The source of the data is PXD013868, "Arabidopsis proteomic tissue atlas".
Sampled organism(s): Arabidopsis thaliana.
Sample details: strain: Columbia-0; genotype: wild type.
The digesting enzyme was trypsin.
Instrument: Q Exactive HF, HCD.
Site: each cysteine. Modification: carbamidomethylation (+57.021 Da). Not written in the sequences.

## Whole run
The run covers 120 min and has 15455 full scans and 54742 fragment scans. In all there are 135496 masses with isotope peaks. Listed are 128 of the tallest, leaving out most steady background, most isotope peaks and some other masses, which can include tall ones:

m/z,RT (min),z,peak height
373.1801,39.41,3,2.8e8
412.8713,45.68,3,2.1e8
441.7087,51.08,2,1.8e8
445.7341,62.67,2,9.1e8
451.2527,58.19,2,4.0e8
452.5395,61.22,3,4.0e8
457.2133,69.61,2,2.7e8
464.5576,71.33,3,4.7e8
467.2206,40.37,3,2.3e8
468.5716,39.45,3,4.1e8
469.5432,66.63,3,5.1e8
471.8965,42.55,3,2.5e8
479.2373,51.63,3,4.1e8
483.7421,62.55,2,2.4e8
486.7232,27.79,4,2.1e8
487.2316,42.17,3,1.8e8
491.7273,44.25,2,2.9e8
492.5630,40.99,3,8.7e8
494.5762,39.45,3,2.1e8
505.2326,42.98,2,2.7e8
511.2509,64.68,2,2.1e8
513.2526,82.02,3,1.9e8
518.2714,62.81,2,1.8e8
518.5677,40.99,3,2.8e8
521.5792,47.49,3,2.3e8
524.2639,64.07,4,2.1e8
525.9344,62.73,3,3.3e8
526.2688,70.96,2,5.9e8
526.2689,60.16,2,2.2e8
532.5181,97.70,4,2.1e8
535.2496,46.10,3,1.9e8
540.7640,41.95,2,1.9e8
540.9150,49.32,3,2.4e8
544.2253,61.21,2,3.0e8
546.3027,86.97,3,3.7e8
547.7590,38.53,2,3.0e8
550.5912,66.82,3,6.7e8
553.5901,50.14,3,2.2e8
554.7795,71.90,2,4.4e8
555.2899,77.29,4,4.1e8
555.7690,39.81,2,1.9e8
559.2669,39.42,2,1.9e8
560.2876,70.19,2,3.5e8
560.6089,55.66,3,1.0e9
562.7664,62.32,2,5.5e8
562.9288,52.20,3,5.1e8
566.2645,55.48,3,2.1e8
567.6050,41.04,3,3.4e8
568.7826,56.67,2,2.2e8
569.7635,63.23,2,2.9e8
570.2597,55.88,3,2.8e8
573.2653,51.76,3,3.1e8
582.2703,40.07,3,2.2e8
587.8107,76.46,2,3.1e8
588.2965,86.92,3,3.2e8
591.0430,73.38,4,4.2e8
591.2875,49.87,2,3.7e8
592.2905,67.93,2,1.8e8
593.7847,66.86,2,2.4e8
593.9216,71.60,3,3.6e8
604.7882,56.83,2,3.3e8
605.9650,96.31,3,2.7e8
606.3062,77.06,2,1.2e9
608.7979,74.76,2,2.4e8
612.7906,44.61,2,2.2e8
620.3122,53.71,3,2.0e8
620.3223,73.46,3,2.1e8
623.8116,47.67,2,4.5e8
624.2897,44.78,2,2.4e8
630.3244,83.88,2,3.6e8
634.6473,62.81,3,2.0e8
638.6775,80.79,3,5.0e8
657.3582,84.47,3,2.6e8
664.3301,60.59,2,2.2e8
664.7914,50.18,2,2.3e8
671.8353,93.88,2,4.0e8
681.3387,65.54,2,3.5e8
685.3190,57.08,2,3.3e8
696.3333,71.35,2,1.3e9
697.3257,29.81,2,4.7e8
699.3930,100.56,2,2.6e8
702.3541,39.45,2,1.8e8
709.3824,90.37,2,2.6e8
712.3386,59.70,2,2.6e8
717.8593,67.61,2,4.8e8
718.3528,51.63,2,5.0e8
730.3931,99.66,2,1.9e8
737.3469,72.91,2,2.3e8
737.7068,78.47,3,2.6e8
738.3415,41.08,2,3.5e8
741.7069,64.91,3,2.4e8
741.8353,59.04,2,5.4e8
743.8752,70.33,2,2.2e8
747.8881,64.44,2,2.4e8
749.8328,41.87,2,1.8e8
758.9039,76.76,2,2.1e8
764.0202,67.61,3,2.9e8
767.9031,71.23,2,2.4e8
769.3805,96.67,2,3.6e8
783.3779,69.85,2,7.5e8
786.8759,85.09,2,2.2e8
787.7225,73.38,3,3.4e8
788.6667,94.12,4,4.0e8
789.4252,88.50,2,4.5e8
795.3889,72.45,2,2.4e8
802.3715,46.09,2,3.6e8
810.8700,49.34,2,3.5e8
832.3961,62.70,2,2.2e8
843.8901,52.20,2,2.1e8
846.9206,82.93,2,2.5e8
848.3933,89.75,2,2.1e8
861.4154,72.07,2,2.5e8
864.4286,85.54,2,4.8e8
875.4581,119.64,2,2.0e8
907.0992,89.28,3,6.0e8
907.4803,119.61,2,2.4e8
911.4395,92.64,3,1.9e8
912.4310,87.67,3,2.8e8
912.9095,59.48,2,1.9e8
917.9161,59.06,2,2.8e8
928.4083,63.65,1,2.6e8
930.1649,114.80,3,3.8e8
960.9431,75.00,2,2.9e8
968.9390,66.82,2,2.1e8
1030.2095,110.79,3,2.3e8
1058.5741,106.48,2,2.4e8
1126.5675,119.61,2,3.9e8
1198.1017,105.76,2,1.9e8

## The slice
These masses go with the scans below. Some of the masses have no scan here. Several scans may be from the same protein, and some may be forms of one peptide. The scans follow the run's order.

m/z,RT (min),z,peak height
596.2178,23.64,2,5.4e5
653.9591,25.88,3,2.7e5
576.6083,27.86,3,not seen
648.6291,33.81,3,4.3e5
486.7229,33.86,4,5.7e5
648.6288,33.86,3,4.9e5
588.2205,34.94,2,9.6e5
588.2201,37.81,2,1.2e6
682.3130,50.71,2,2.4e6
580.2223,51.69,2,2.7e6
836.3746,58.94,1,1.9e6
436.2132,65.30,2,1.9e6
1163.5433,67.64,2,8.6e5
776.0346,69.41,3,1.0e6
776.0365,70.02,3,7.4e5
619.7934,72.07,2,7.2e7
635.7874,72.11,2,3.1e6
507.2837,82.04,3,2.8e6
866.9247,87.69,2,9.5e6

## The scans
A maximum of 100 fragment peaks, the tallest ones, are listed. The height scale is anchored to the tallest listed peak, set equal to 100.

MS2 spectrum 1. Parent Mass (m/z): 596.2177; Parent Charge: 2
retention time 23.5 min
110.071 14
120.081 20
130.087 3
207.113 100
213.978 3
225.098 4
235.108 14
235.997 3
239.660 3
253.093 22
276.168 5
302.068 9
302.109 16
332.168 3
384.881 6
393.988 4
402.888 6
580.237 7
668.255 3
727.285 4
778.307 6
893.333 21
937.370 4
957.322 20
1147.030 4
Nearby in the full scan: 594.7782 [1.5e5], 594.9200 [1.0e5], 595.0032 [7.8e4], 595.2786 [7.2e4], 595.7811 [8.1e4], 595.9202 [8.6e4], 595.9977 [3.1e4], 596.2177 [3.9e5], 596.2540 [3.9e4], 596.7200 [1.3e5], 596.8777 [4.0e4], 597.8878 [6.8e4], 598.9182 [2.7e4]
Peak identities:
207.113  a_2
893.333  y_8-CH4SO
957.322  y_8
120.081  imm(F)
235.108  b_2
580.237  y_5
778.307  y_7-CH4SO
727.285  y_6
130.087  y_1-NH3
Match: SFDDM[+15.9949]GM[+15.9949]NDK
Est. probability: 90%
From: DEAD-box ATP-dependent RNA helicase 34 (RH34, Q9C8J1)

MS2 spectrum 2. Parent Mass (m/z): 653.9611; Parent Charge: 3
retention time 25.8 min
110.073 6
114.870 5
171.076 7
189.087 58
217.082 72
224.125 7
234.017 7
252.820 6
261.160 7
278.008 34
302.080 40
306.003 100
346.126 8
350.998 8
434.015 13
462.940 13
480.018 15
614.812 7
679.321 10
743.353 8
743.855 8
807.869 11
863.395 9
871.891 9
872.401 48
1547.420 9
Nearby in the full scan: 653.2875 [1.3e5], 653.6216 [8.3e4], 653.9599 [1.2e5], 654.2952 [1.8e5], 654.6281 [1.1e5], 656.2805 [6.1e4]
Peak identities:
217.082  b_2
189.087  a_2
872.401  y_14++
807.869  y_13++
679.321  y_11++
863.395  y_14-H2O++
743.855  y_12++ isotope
743.353  y_12++
346.126  b_3
614.812  y_10++
Match: SEEEQEEGYRKP[+15.9949]SYGR
Est. probability: 35%
From: Uncharacterized protein At5g39570 (At5g39570, Q9FKA5), if the peptide is right

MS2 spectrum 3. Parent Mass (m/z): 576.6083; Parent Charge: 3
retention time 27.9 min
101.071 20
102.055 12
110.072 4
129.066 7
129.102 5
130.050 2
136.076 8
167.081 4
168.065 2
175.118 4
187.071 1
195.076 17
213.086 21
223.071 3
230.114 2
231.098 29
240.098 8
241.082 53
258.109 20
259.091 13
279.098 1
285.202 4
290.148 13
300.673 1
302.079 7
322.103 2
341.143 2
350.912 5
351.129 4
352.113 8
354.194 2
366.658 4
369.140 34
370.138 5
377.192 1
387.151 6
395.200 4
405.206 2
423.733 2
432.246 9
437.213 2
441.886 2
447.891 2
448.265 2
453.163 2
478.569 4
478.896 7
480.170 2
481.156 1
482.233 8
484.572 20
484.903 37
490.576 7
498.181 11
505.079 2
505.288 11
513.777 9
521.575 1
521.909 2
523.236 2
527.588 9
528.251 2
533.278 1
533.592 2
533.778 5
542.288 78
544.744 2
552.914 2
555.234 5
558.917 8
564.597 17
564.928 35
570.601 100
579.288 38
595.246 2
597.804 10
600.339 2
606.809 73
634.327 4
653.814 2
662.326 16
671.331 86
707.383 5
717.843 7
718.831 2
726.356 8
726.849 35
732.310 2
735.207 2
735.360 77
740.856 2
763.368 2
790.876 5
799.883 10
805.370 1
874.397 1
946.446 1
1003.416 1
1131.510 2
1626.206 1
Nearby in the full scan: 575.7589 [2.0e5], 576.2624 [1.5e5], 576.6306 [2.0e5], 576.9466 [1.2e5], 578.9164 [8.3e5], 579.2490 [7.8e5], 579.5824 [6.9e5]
Peak identities:
570.601  prec-H2O+++
671.331  y_11++
542.288  y_9++
735.360  y_12++
606.809  y_10++
241.082  b_2-H2O
579.288  y_5
726.849  y_12-NH3++
369.140  b_3-H2O
231.098  a_2
101.071  imm(Q)
258.109  internal EQ
662.326  y_11-H2O++
290.148  y_5++
259.091  b_2
102.055  a_1
505.288  internal GYRK
498.181  b_4-H2O
799.883  y_13++
597.804  y_10-H2O++
513.777  y_8++
432.246  y_7++
726.356  y_12-H2O++
482.233  y_4
240.098  internal EQ-H2O
136.076  imm(Y)
490.576  y_12+++
387.151  b_3
707.383  y_6
533.778  y_9-NH3++
790.876  y_13-H2O++
175.118  y_1
285.202  internal RK
395.200  y_3
230.114  internal EQ-CO
533.592  y_13+++
354.194  y_6++
448.265  internal YRK
447.891  y_11+++
423.733  y_7-NH3++
1131.510  b_9-H2O
377.192  y_3-H2O
1003.416  b_8-H2O
533.278  y_9-H2O++
187.071  internal EG
Match: EEQEEGYRKPSYGR
Est. probability: 90%
From: Uncharacterized protein At5g39570 (At5g39570, Q9FKA5)

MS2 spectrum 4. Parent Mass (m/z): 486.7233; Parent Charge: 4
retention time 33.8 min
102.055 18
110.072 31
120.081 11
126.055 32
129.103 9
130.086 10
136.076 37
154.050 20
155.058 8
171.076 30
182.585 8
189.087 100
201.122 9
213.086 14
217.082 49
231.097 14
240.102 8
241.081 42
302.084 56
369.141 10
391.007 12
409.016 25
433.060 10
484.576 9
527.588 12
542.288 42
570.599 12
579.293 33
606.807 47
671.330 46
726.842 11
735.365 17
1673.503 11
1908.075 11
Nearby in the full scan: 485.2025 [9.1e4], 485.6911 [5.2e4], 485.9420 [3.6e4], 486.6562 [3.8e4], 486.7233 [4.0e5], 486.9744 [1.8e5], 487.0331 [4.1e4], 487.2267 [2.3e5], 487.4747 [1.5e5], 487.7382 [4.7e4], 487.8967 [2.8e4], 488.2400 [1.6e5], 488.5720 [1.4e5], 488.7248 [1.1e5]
Against scan 3, the neutral mass is about 216.06 Da heavier. The peaks in common include scan 3's y_5, y_9++, y_10++, y_11++ and y_12++.
Peak identities:
189.087  a_2
217.082  b_2
606.807  y_10++
671.330  y_11++
542.288  y_9++
136.076  imm(Y)
579.293  y_5
102.055  imm(E)
735.365  y_12++
726.842  y_12-NH3++
Match: SEEEQEEGYRKPSYGR
Est. probability: 90%
From: Uncharacterized protein At5g39570 (At5g39570, Q9FKA5)

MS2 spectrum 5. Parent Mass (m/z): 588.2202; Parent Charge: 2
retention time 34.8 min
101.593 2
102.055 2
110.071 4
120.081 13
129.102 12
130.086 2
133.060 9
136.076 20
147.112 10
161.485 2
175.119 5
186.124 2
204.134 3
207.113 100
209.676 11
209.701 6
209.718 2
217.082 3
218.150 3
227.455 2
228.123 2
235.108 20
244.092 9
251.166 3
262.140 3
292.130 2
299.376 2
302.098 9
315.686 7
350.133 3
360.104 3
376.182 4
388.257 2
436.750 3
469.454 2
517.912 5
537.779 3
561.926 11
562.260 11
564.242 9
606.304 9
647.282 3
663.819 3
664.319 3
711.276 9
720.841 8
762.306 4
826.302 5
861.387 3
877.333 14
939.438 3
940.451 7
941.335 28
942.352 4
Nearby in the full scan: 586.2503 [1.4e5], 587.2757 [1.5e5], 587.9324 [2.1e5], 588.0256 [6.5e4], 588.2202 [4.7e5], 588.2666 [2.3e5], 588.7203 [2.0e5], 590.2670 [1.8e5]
Relative to scan 1, the neutral mass is about 16.00 Da lighter. Recurring here: scan 1's b_2. Shifted by that mass: that scan's y_5 to 564.242, y_6 to 711.276, y_8 to 941.335.
Peak identities:
207.113  a_2
941.335  y_8
235.108  b_2
877.333  y_8-CH4SO
120.081  imm(F)
129.102  y_1-H2O
147.112  y_1
711.276  y_6
564.242  y_5
826.302  y_7
376.182  y_3
762.306  y_7-CH4SO
350.133  b_3
647.282  y_6-CH4SO
262.140  y_2
130.086  y_1-NH3
Match: SFDDM[+15.9949]GMNDK
Est. probability: 95%
From: DEAD-box ATP-dependent RNA helicase 34 (RH34, Q9C8J1)

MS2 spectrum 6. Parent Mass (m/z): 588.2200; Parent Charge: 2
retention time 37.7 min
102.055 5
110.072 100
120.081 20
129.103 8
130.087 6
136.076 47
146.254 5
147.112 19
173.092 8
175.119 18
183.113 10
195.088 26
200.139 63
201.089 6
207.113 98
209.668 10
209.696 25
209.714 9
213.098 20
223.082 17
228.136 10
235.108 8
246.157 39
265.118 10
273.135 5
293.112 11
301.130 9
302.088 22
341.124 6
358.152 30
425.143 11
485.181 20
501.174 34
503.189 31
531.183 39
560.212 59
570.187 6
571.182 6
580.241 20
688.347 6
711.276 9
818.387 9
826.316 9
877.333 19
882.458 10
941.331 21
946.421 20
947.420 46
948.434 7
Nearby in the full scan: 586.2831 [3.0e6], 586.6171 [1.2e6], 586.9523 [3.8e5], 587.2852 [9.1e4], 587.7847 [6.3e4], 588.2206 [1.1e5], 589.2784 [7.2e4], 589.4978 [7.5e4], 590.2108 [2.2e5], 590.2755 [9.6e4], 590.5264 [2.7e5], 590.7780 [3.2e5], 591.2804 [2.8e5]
Same precursor as scan 5, but 3 min later. A modification may sit on another residue here, which would move the fragments between the two sites. Recurring here: scan 5's b_2, y_1, y_6, y_7 and y_8.
Peak identities:
207.113  a_2
941.331  y_8
580.241  y_5
120.081  imm(F)
877.333  y_8-CH4SO
147.112  y_1
826.316  y_7
711.276  y_6
235.108  b_2
129.103  y_1-H2O
130.087  y_1-NH3
Match: SFDDMGM[+15.9949]NDK
Est. probability: 95%
From: DEAD-box ATP-dependent RNA helicase 34 (RH34, Q9C8J1)

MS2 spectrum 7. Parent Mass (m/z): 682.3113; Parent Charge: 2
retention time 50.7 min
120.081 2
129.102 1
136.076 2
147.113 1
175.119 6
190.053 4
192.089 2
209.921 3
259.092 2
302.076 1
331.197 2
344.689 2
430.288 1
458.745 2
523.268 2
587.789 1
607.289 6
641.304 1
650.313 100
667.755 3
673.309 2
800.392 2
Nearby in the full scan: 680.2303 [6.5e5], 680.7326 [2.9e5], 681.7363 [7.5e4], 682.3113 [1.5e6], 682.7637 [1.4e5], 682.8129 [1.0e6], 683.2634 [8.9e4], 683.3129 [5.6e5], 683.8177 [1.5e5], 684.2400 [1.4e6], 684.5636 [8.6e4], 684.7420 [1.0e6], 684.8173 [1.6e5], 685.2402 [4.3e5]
Peak identities:
650.313  prec-CH4SO++
175.119  y_1
190.053  b_1
458.745  y_7++
523.268  y_8++
673.309  prec-H2O++
344.689  y_5++
800.392  y_6-NH3
587.789  y_9++
430.288  y_3
Match: [+42.0106]-M[+15.9949]EEVEEEVRR
Est. probability: 99%
From: Uncharacterized protein T16O9.4 (T16O9.4, Q9C883)

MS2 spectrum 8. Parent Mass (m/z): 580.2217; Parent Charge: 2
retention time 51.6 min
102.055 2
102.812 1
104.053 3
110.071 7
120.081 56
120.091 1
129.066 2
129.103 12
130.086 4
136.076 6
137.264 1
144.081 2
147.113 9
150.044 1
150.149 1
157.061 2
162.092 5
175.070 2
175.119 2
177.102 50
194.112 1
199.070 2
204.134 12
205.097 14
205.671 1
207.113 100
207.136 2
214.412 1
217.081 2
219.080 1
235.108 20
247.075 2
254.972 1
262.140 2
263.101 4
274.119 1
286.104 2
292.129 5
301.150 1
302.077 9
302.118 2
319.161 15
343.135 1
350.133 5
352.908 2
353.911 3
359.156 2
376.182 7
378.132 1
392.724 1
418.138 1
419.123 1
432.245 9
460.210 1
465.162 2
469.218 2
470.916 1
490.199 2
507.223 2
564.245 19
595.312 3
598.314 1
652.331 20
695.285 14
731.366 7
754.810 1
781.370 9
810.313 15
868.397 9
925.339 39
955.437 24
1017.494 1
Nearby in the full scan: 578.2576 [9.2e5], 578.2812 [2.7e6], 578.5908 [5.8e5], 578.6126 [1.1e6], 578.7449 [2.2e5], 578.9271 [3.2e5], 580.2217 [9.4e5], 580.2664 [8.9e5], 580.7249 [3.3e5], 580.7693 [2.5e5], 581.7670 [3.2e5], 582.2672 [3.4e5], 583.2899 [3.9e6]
Compared with scan 6, the neutral mass is about 16.00 Da lighter. Shared peaks include scan 6's b_2 and y_1. Moved by the same mass: scan 6's y_5 to 564.245, y_6 to 695.285, y_7 to 810.313, y_8 to 925.339.
Peak identities:
207.113  a_2
120.081  imm(F)
925.339  y_8
235.108  b_2
564.245  y_5
810.313  y_7
695.285  y_6
129.103  y_1-H2O
147.113  y_1
376.182  y_3
350.133  b_3
130.086  y_1-NH3
263.101  internal FD
104.053  imm(M)
262.140  y_2
247.075  internal DM
465.162  b_4
359.156  y_3-NH3
490.199  y_4-NH3
507.223  y_4
419.123  internal DDMG
378.132  internal FDD
418.138  internal GMND
219.080  internal DM-CO
Match: SFDDMGMNDK
Est. probability: 99%
From: DEAD-box ATP-dependent RNA helicase 34 (RH34, Q9C8J1)

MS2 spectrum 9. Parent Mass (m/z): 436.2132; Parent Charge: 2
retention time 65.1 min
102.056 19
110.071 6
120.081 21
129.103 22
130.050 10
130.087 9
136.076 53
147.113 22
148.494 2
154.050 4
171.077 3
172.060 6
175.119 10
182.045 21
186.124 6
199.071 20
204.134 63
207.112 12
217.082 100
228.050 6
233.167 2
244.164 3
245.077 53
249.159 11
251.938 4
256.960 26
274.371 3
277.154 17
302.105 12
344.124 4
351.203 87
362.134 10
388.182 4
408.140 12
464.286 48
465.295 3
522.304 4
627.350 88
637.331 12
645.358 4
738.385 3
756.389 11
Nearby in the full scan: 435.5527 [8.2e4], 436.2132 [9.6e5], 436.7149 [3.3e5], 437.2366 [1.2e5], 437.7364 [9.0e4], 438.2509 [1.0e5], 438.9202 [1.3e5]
Peak identities:
217.082  a_2
627.350  y_5
204.134  y_2
245.077  b_2
136.076  imm(Y)
129.103  y_1-H2O
147.113  y_1
120.081  imm(F)
102.056  imm(E)
277.154  internal YL
249.159  internal YL-CO
756.389  y_6
130.087  y_1-NH3
186.124  y_2-H2O
738.385  y_6-H2O
Match: DEFYLGK
Est. probability: 50%
Alternative assignments: DEYFLGK (10%)
From: Protein kinase domain-containing protein (At5g60090, A0A654GCM1), if the peptide is right

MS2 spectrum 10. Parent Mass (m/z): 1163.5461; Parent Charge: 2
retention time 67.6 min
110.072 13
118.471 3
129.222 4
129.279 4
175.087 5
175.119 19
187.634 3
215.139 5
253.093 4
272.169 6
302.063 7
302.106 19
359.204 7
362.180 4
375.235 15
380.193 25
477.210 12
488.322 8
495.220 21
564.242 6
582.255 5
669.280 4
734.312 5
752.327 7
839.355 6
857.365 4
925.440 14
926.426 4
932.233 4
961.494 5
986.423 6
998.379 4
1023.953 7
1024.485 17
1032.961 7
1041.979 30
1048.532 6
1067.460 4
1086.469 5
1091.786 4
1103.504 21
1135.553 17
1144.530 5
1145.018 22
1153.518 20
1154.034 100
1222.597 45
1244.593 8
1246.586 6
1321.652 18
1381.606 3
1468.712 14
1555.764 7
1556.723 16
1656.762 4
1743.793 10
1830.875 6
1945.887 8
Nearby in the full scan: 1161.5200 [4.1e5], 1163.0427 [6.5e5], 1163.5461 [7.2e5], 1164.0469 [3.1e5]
Peak identities:
1154.034  prec-H2O++
1222.597  y_11
1041.979  y_19++
380.193  b_3
495.220  b_4
1103.504  b_10
175.119  y_1
1321.652  y_12
1135.553  y_10
375.235  y_3
1468.712  y_13
110.072  imm(H)
477.210  b_4-H2O
488.322  y_4
1945.887  y_18
1032.961  y_19-H2O++
1555.764  y_14
752.327  b_7-H2O
839.355  b_8-H2O
1048.532  y_9
1830.875  y_17
564.242  b_5-H2O
986.423  b_9-H2O
961.494  y_8
582.255  b_5
215.139  a_2
362.180  b_3-H2O
669.280  b_6
253.093  internal HD
857.365  b_8
1067.460  b_20-NH3++
Match: ELHDSSTSFVSSSSQEELSLR at M+1
Est. probability: 99%
From: Uncharacterized protein T16O9.4 (T16O9.4, Q9C883)

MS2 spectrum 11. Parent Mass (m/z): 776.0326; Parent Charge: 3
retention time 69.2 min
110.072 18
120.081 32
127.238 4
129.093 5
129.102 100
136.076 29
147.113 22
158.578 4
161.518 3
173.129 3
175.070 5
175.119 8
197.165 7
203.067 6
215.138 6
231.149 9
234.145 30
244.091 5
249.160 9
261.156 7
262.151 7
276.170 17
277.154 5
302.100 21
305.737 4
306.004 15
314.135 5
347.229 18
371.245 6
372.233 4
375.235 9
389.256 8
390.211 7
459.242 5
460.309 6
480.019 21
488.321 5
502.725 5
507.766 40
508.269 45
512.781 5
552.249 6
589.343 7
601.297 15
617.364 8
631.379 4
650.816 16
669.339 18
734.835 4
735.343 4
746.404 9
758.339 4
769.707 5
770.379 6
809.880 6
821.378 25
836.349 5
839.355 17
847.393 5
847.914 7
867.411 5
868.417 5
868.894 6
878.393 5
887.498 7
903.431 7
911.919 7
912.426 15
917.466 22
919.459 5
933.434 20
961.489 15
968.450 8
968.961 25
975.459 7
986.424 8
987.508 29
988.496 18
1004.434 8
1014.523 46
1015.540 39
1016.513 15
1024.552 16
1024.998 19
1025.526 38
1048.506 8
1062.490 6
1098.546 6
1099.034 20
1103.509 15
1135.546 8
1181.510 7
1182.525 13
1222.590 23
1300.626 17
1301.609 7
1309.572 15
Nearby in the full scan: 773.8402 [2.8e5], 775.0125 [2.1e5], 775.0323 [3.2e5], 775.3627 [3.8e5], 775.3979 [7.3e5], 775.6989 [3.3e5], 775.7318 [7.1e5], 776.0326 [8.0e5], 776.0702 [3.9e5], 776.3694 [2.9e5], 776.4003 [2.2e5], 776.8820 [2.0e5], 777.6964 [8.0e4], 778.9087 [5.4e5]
Peak identities:
120.081  imm(F)
1222.590  y_11
110.072  imm(H)
839.355  b_8-H2O
961.489  y_8
1103.509  b_10
746.404  y_6
375.235  y_3
1048.506  y_9
986.424  b_9-H2O
175.119  y_1
617.364  y_5
1135.546  y_10
1004.434  b_9
1098.546  y_20++
215.138  a_2
552.249  b_10++
769.707  prec-H2O+++
488.321  y_4
502.725  b_9++
Match: ELHDSSTSFVSSSSQEELSLR at M+1
Est. probability: 99%
From: Uncharacterized protein T16O9.4 (T16O9.4, Q9C883)

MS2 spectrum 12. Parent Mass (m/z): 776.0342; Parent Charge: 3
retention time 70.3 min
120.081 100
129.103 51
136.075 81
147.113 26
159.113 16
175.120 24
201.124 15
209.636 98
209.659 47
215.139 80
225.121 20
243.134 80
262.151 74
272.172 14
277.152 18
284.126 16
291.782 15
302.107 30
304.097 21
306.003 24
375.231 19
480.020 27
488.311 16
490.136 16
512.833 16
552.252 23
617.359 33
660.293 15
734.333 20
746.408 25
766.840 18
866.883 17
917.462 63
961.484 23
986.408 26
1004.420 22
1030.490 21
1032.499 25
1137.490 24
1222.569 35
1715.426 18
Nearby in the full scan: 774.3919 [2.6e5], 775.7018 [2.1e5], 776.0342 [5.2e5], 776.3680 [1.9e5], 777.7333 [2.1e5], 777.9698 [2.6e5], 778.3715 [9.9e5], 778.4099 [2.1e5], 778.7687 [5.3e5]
Peak identities:
120.081  imm(F)
243.134  b_2
215.139  a_2
1222.569  y_11
617.359  y_5
986.408  b_9-H2O
746.408  y_6
175.120  y_1
552.252  b_10++
961.484  y_8
1004.420  b_9
1030.490  y_9-H2O
225.121  b_2-H2O
375.231  y_3
488.311  y_4
Match: ELHDSSTSFVSSSSQEELSLR at M+1
Est. probability: 90%
From: Uncharacterized protein T16O9.4 (T16O9.4, Q9C883)

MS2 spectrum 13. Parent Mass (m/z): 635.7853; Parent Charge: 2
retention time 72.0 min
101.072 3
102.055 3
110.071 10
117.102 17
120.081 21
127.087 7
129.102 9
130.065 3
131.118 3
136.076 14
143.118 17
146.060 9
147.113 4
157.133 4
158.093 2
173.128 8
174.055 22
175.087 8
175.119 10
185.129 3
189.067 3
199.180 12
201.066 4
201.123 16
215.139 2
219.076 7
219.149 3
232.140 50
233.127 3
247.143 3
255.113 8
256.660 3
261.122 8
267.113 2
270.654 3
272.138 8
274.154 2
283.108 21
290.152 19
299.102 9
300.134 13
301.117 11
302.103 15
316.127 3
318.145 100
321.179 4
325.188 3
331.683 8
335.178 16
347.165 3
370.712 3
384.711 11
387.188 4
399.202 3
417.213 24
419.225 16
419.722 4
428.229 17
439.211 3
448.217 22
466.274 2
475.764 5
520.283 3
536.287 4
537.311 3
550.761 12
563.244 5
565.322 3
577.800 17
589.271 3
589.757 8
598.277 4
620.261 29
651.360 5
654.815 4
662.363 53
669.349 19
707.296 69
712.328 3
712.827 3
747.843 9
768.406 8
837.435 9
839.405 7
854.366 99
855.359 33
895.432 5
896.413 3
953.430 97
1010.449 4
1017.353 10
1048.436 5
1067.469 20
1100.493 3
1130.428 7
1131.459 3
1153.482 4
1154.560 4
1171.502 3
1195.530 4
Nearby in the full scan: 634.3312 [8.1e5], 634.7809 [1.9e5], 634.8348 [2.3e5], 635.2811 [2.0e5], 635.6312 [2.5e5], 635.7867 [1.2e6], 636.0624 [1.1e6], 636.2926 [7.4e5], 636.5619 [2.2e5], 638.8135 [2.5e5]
Peak identities:
318.145  b_2
854.366  y_8
953.430  y_9
707.296  y_7
232.140  y_2
620.261  y_6
417.213  b_3
448.217  y_4
120.081  imm(F)
290.152  a_2
300.134  b_2-H2O
175.119  y_1
563.244  y_5
1153.482  y_10-H2O
219.149  internal VF-CO
247.143  internal VF
399.202  b_3-H2O
1171.502  y_10
347.165  y_3
158.093  y_1-NH3
Match: VW[+31.9898]VFSGDTDGR
Est. probability: 90%
From: Serine carboxypeptidase-like 34 (SCPL34, Q0WPR4) (or a close relative)

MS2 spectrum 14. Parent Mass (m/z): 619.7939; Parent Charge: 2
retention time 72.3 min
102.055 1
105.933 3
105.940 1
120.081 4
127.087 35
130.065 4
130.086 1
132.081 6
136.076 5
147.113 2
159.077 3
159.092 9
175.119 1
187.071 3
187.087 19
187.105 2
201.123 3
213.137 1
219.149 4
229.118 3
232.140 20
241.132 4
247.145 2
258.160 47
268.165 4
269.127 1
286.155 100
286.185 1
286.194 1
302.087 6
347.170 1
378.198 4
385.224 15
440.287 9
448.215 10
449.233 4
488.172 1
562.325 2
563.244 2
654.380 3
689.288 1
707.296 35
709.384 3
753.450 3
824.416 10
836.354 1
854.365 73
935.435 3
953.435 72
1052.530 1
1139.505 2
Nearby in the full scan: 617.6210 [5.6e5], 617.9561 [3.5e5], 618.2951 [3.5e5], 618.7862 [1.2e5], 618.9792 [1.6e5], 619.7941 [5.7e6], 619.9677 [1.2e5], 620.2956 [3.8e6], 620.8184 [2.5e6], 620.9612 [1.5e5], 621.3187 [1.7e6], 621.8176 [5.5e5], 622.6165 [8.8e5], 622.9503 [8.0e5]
Relative to scan 13, this peptide measures about 31.98 Da lighter. Shared peaks include that scan's y_1, y_2, y_3, y_4, y_5, y_7, y_8 and y_9. Moved by the same mass: scan 13's b_2 to 286.155, b_3 to 385.224, y_10 to 1139.505.
Peak identities:
286.155  b_2
854.365  y_8
953.435  y_9
258.160  a_2
707.296  y_7
232.140  y_2
385.224  b_3
448.215  y_4
159.092  imm(W)
120.081  imm(F)
219.149  internal VF-CO
247.145  internal VF
563.244  y_5
1139.505  y_10
347.170  y_3
175.119  y_1
836.354  y_8-H2O
689.288  y_7-H2O
Match: VWVFSGDTDGR
Est. probability: 99%
From: Serine carboxypeptidase-like 34 (SCPL34, Q0WPR4) (or a close relative)

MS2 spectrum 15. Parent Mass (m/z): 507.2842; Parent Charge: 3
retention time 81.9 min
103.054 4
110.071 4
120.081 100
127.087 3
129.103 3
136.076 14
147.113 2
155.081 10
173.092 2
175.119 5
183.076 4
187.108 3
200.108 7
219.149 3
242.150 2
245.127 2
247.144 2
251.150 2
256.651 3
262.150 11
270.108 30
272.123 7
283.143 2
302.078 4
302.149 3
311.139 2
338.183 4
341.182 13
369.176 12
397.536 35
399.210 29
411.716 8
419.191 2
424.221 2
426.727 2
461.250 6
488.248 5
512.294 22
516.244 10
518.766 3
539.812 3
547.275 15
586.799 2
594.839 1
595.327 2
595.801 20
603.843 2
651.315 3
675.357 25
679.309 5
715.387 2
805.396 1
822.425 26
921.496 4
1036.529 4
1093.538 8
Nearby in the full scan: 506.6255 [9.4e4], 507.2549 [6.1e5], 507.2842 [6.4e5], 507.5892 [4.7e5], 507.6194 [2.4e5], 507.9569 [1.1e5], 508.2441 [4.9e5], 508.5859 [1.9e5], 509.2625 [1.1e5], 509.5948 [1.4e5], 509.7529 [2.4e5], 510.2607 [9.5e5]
Peak identities:
120.081  imm(F)
110.071  imm(H)
183.076  b_2-H2O
129.103  y_1-H2O
539.812  y_9++
595.327  y_10-NH3++
426.727  y_7++
173.092  a_2
715.387  y_6
147.113  y_1
424.221  b_4-H2O
603.843  y_10++
Match: EALQLIHHFLGNK
Est. probability: 90%
From: Serine carboxypeptidase-like 34 (SCPL34, Q0WPR4)

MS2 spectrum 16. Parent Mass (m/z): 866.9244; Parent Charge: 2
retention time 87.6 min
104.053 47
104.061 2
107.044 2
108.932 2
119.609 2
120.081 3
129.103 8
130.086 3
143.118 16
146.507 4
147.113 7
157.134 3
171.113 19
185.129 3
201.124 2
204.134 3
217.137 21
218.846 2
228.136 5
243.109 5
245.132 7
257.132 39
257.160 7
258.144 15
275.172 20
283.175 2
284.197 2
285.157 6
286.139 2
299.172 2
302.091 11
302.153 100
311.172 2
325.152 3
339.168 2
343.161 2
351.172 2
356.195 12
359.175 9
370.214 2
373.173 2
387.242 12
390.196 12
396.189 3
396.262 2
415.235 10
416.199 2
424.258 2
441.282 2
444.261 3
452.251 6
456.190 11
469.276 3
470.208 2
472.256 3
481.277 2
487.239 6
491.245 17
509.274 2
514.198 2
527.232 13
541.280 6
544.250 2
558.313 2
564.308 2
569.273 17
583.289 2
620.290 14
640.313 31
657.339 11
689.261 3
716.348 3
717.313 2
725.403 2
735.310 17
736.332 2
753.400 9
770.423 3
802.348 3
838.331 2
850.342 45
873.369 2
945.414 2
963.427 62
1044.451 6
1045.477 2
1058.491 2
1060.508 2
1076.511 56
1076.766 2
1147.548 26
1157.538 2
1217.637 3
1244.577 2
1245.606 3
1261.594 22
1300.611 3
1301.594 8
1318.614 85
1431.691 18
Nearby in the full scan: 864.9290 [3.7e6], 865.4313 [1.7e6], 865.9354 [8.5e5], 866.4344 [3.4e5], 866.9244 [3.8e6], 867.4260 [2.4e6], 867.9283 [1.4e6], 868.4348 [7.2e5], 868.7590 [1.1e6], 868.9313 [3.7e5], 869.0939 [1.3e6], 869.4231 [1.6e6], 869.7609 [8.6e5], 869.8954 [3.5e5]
Peak identities:
302.153  b_3
1318.614  y_12
963.427  y_8
1076.511  y_9
104.053  imm(M)
850.342  y_7
640.313  b_7-NH3
1147.548  y_10
1261.594  y_11
217.137  internal LM-CO
275.172  y_2
171.113  b_2
1431.691  y_13
569.273  b_6-NH3
491.245  y_4
735.310  y_6
143.118  a_2
258.144  y_2-NH3
620.290  y_5
356.195  internal IGNA
390.196  y_3
387.242  a_4
657.339  b_7
415.235  b_4
753.400  b_8-NH3
129.103  y_1-H2O
1301.594  y_12-NH3
147.113  y_1
245.132  internal LM
257.160  y_2-H2O
285.157  internal IGN
243.109  internal GNA
185.129  internal AL
716.348  y_13++
157.134  internal AL-CO
130.086  y_1-NH3
444.261  a_5
1300.611  y_12-H2O
472.256  b_5
770.423  b_8
1244.577  y_11-NH3
717.313  y_6-H2O
1058.491  y_9-H2O
945.414  y_8-H2O
416.199  internal MIGN
299.172  internal NAL
373.173  y_3-NH3
Match: GLMIGNALLDDETDQK
Est. probability: 99%
From: Serine carboxypeptidase-like 34 (SCPL34, Q0WPR4)

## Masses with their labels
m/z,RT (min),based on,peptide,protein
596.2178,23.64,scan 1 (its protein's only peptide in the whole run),SFDDM[+15.9949]GM[+15.9949]NDK,RH34 (rests on one peptide)
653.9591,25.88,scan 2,SEEEQEEGYRKP[+15.9949]SYGR (only a guess),"At5g39570, if the peptide is right"
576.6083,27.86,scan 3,EEQEEGYRKPSYGR,At5g39570
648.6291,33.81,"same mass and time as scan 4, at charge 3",SEEEQEEGYRKPSYGR,At5g39570
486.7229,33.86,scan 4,SEEEQEEGYRKPSYGR,At5g39570
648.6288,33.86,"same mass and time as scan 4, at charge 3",SEEEQEEGYRKPSYGR,At5g39570
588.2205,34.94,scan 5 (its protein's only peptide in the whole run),SFDDM[+15.9949]GMNDK,RH34 (rests on one peptide)
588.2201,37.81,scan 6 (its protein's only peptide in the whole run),SFDDMGM[+15.9949]NDK,RH34 (rests on one peptide)
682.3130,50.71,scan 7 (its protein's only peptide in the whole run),[+42.0106]-M[+15.9949]EEVEEEVRR,T16O9.4 (rests on one peptide)
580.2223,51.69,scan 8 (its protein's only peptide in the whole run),SFDDMGMNDK,RH34 (rests on one peptide)
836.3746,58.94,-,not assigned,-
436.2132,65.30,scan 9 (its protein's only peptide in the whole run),DEFYLGK (only a guess),"Protein kinase domain-containing protein (A0A654GCM1), if the peptide is right (rests on one peptide)"
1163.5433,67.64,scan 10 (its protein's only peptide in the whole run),ELHDSSTSFVSSSSQEELSLR at M+1,T16O9.4 (rests on one peptide)
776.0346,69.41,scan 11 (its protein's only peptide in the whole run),ELHDSSTSFVSSSSQEELSLR at M+1,T16O9.4 (rests on one peptide)
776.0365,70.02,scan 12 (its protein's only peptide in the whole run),ELHDSSTSFVSSSSQEELSLR at M+1,T16O9.4 (rests on one peptide)
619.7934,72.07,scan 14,VWVFSGDTDGR,SCPL34 (or a close relative)
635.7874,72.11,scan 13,VW[+31.9898]VFSGDTDGR,SCPL34 (or a close relative)
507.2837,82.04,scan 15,EALQLIHHFLGNK,SCPL34
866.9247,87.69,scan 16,GLMIGNALLDDETDQK,SCPL34

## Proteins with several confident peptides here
- Scans 3 and 4: 2 peptides of Uncharacterized protein At5g39570 (At5g39570, Q9FKA5). These scans cover residues 200-213 and 244-259 of its 381 residues. Scan 2 may belong here too.
- Scans 7, 10, 11 and 12: 2 peptides of Uncharacterized protein T16O9.4 (T16O9.4, Q9C883). These scans cover residues 1-10 and 17-37 of its 387 residues.
- Scans 13, 14, 15 and 16: 3 peptides of Serine carboxypeptidase-like 34 (SCPL34, Q0WPR4). These scans cover residues 230-245, 411-421 and 480-492 of its 499 residues. 1 of the peptides could also come from a close relative.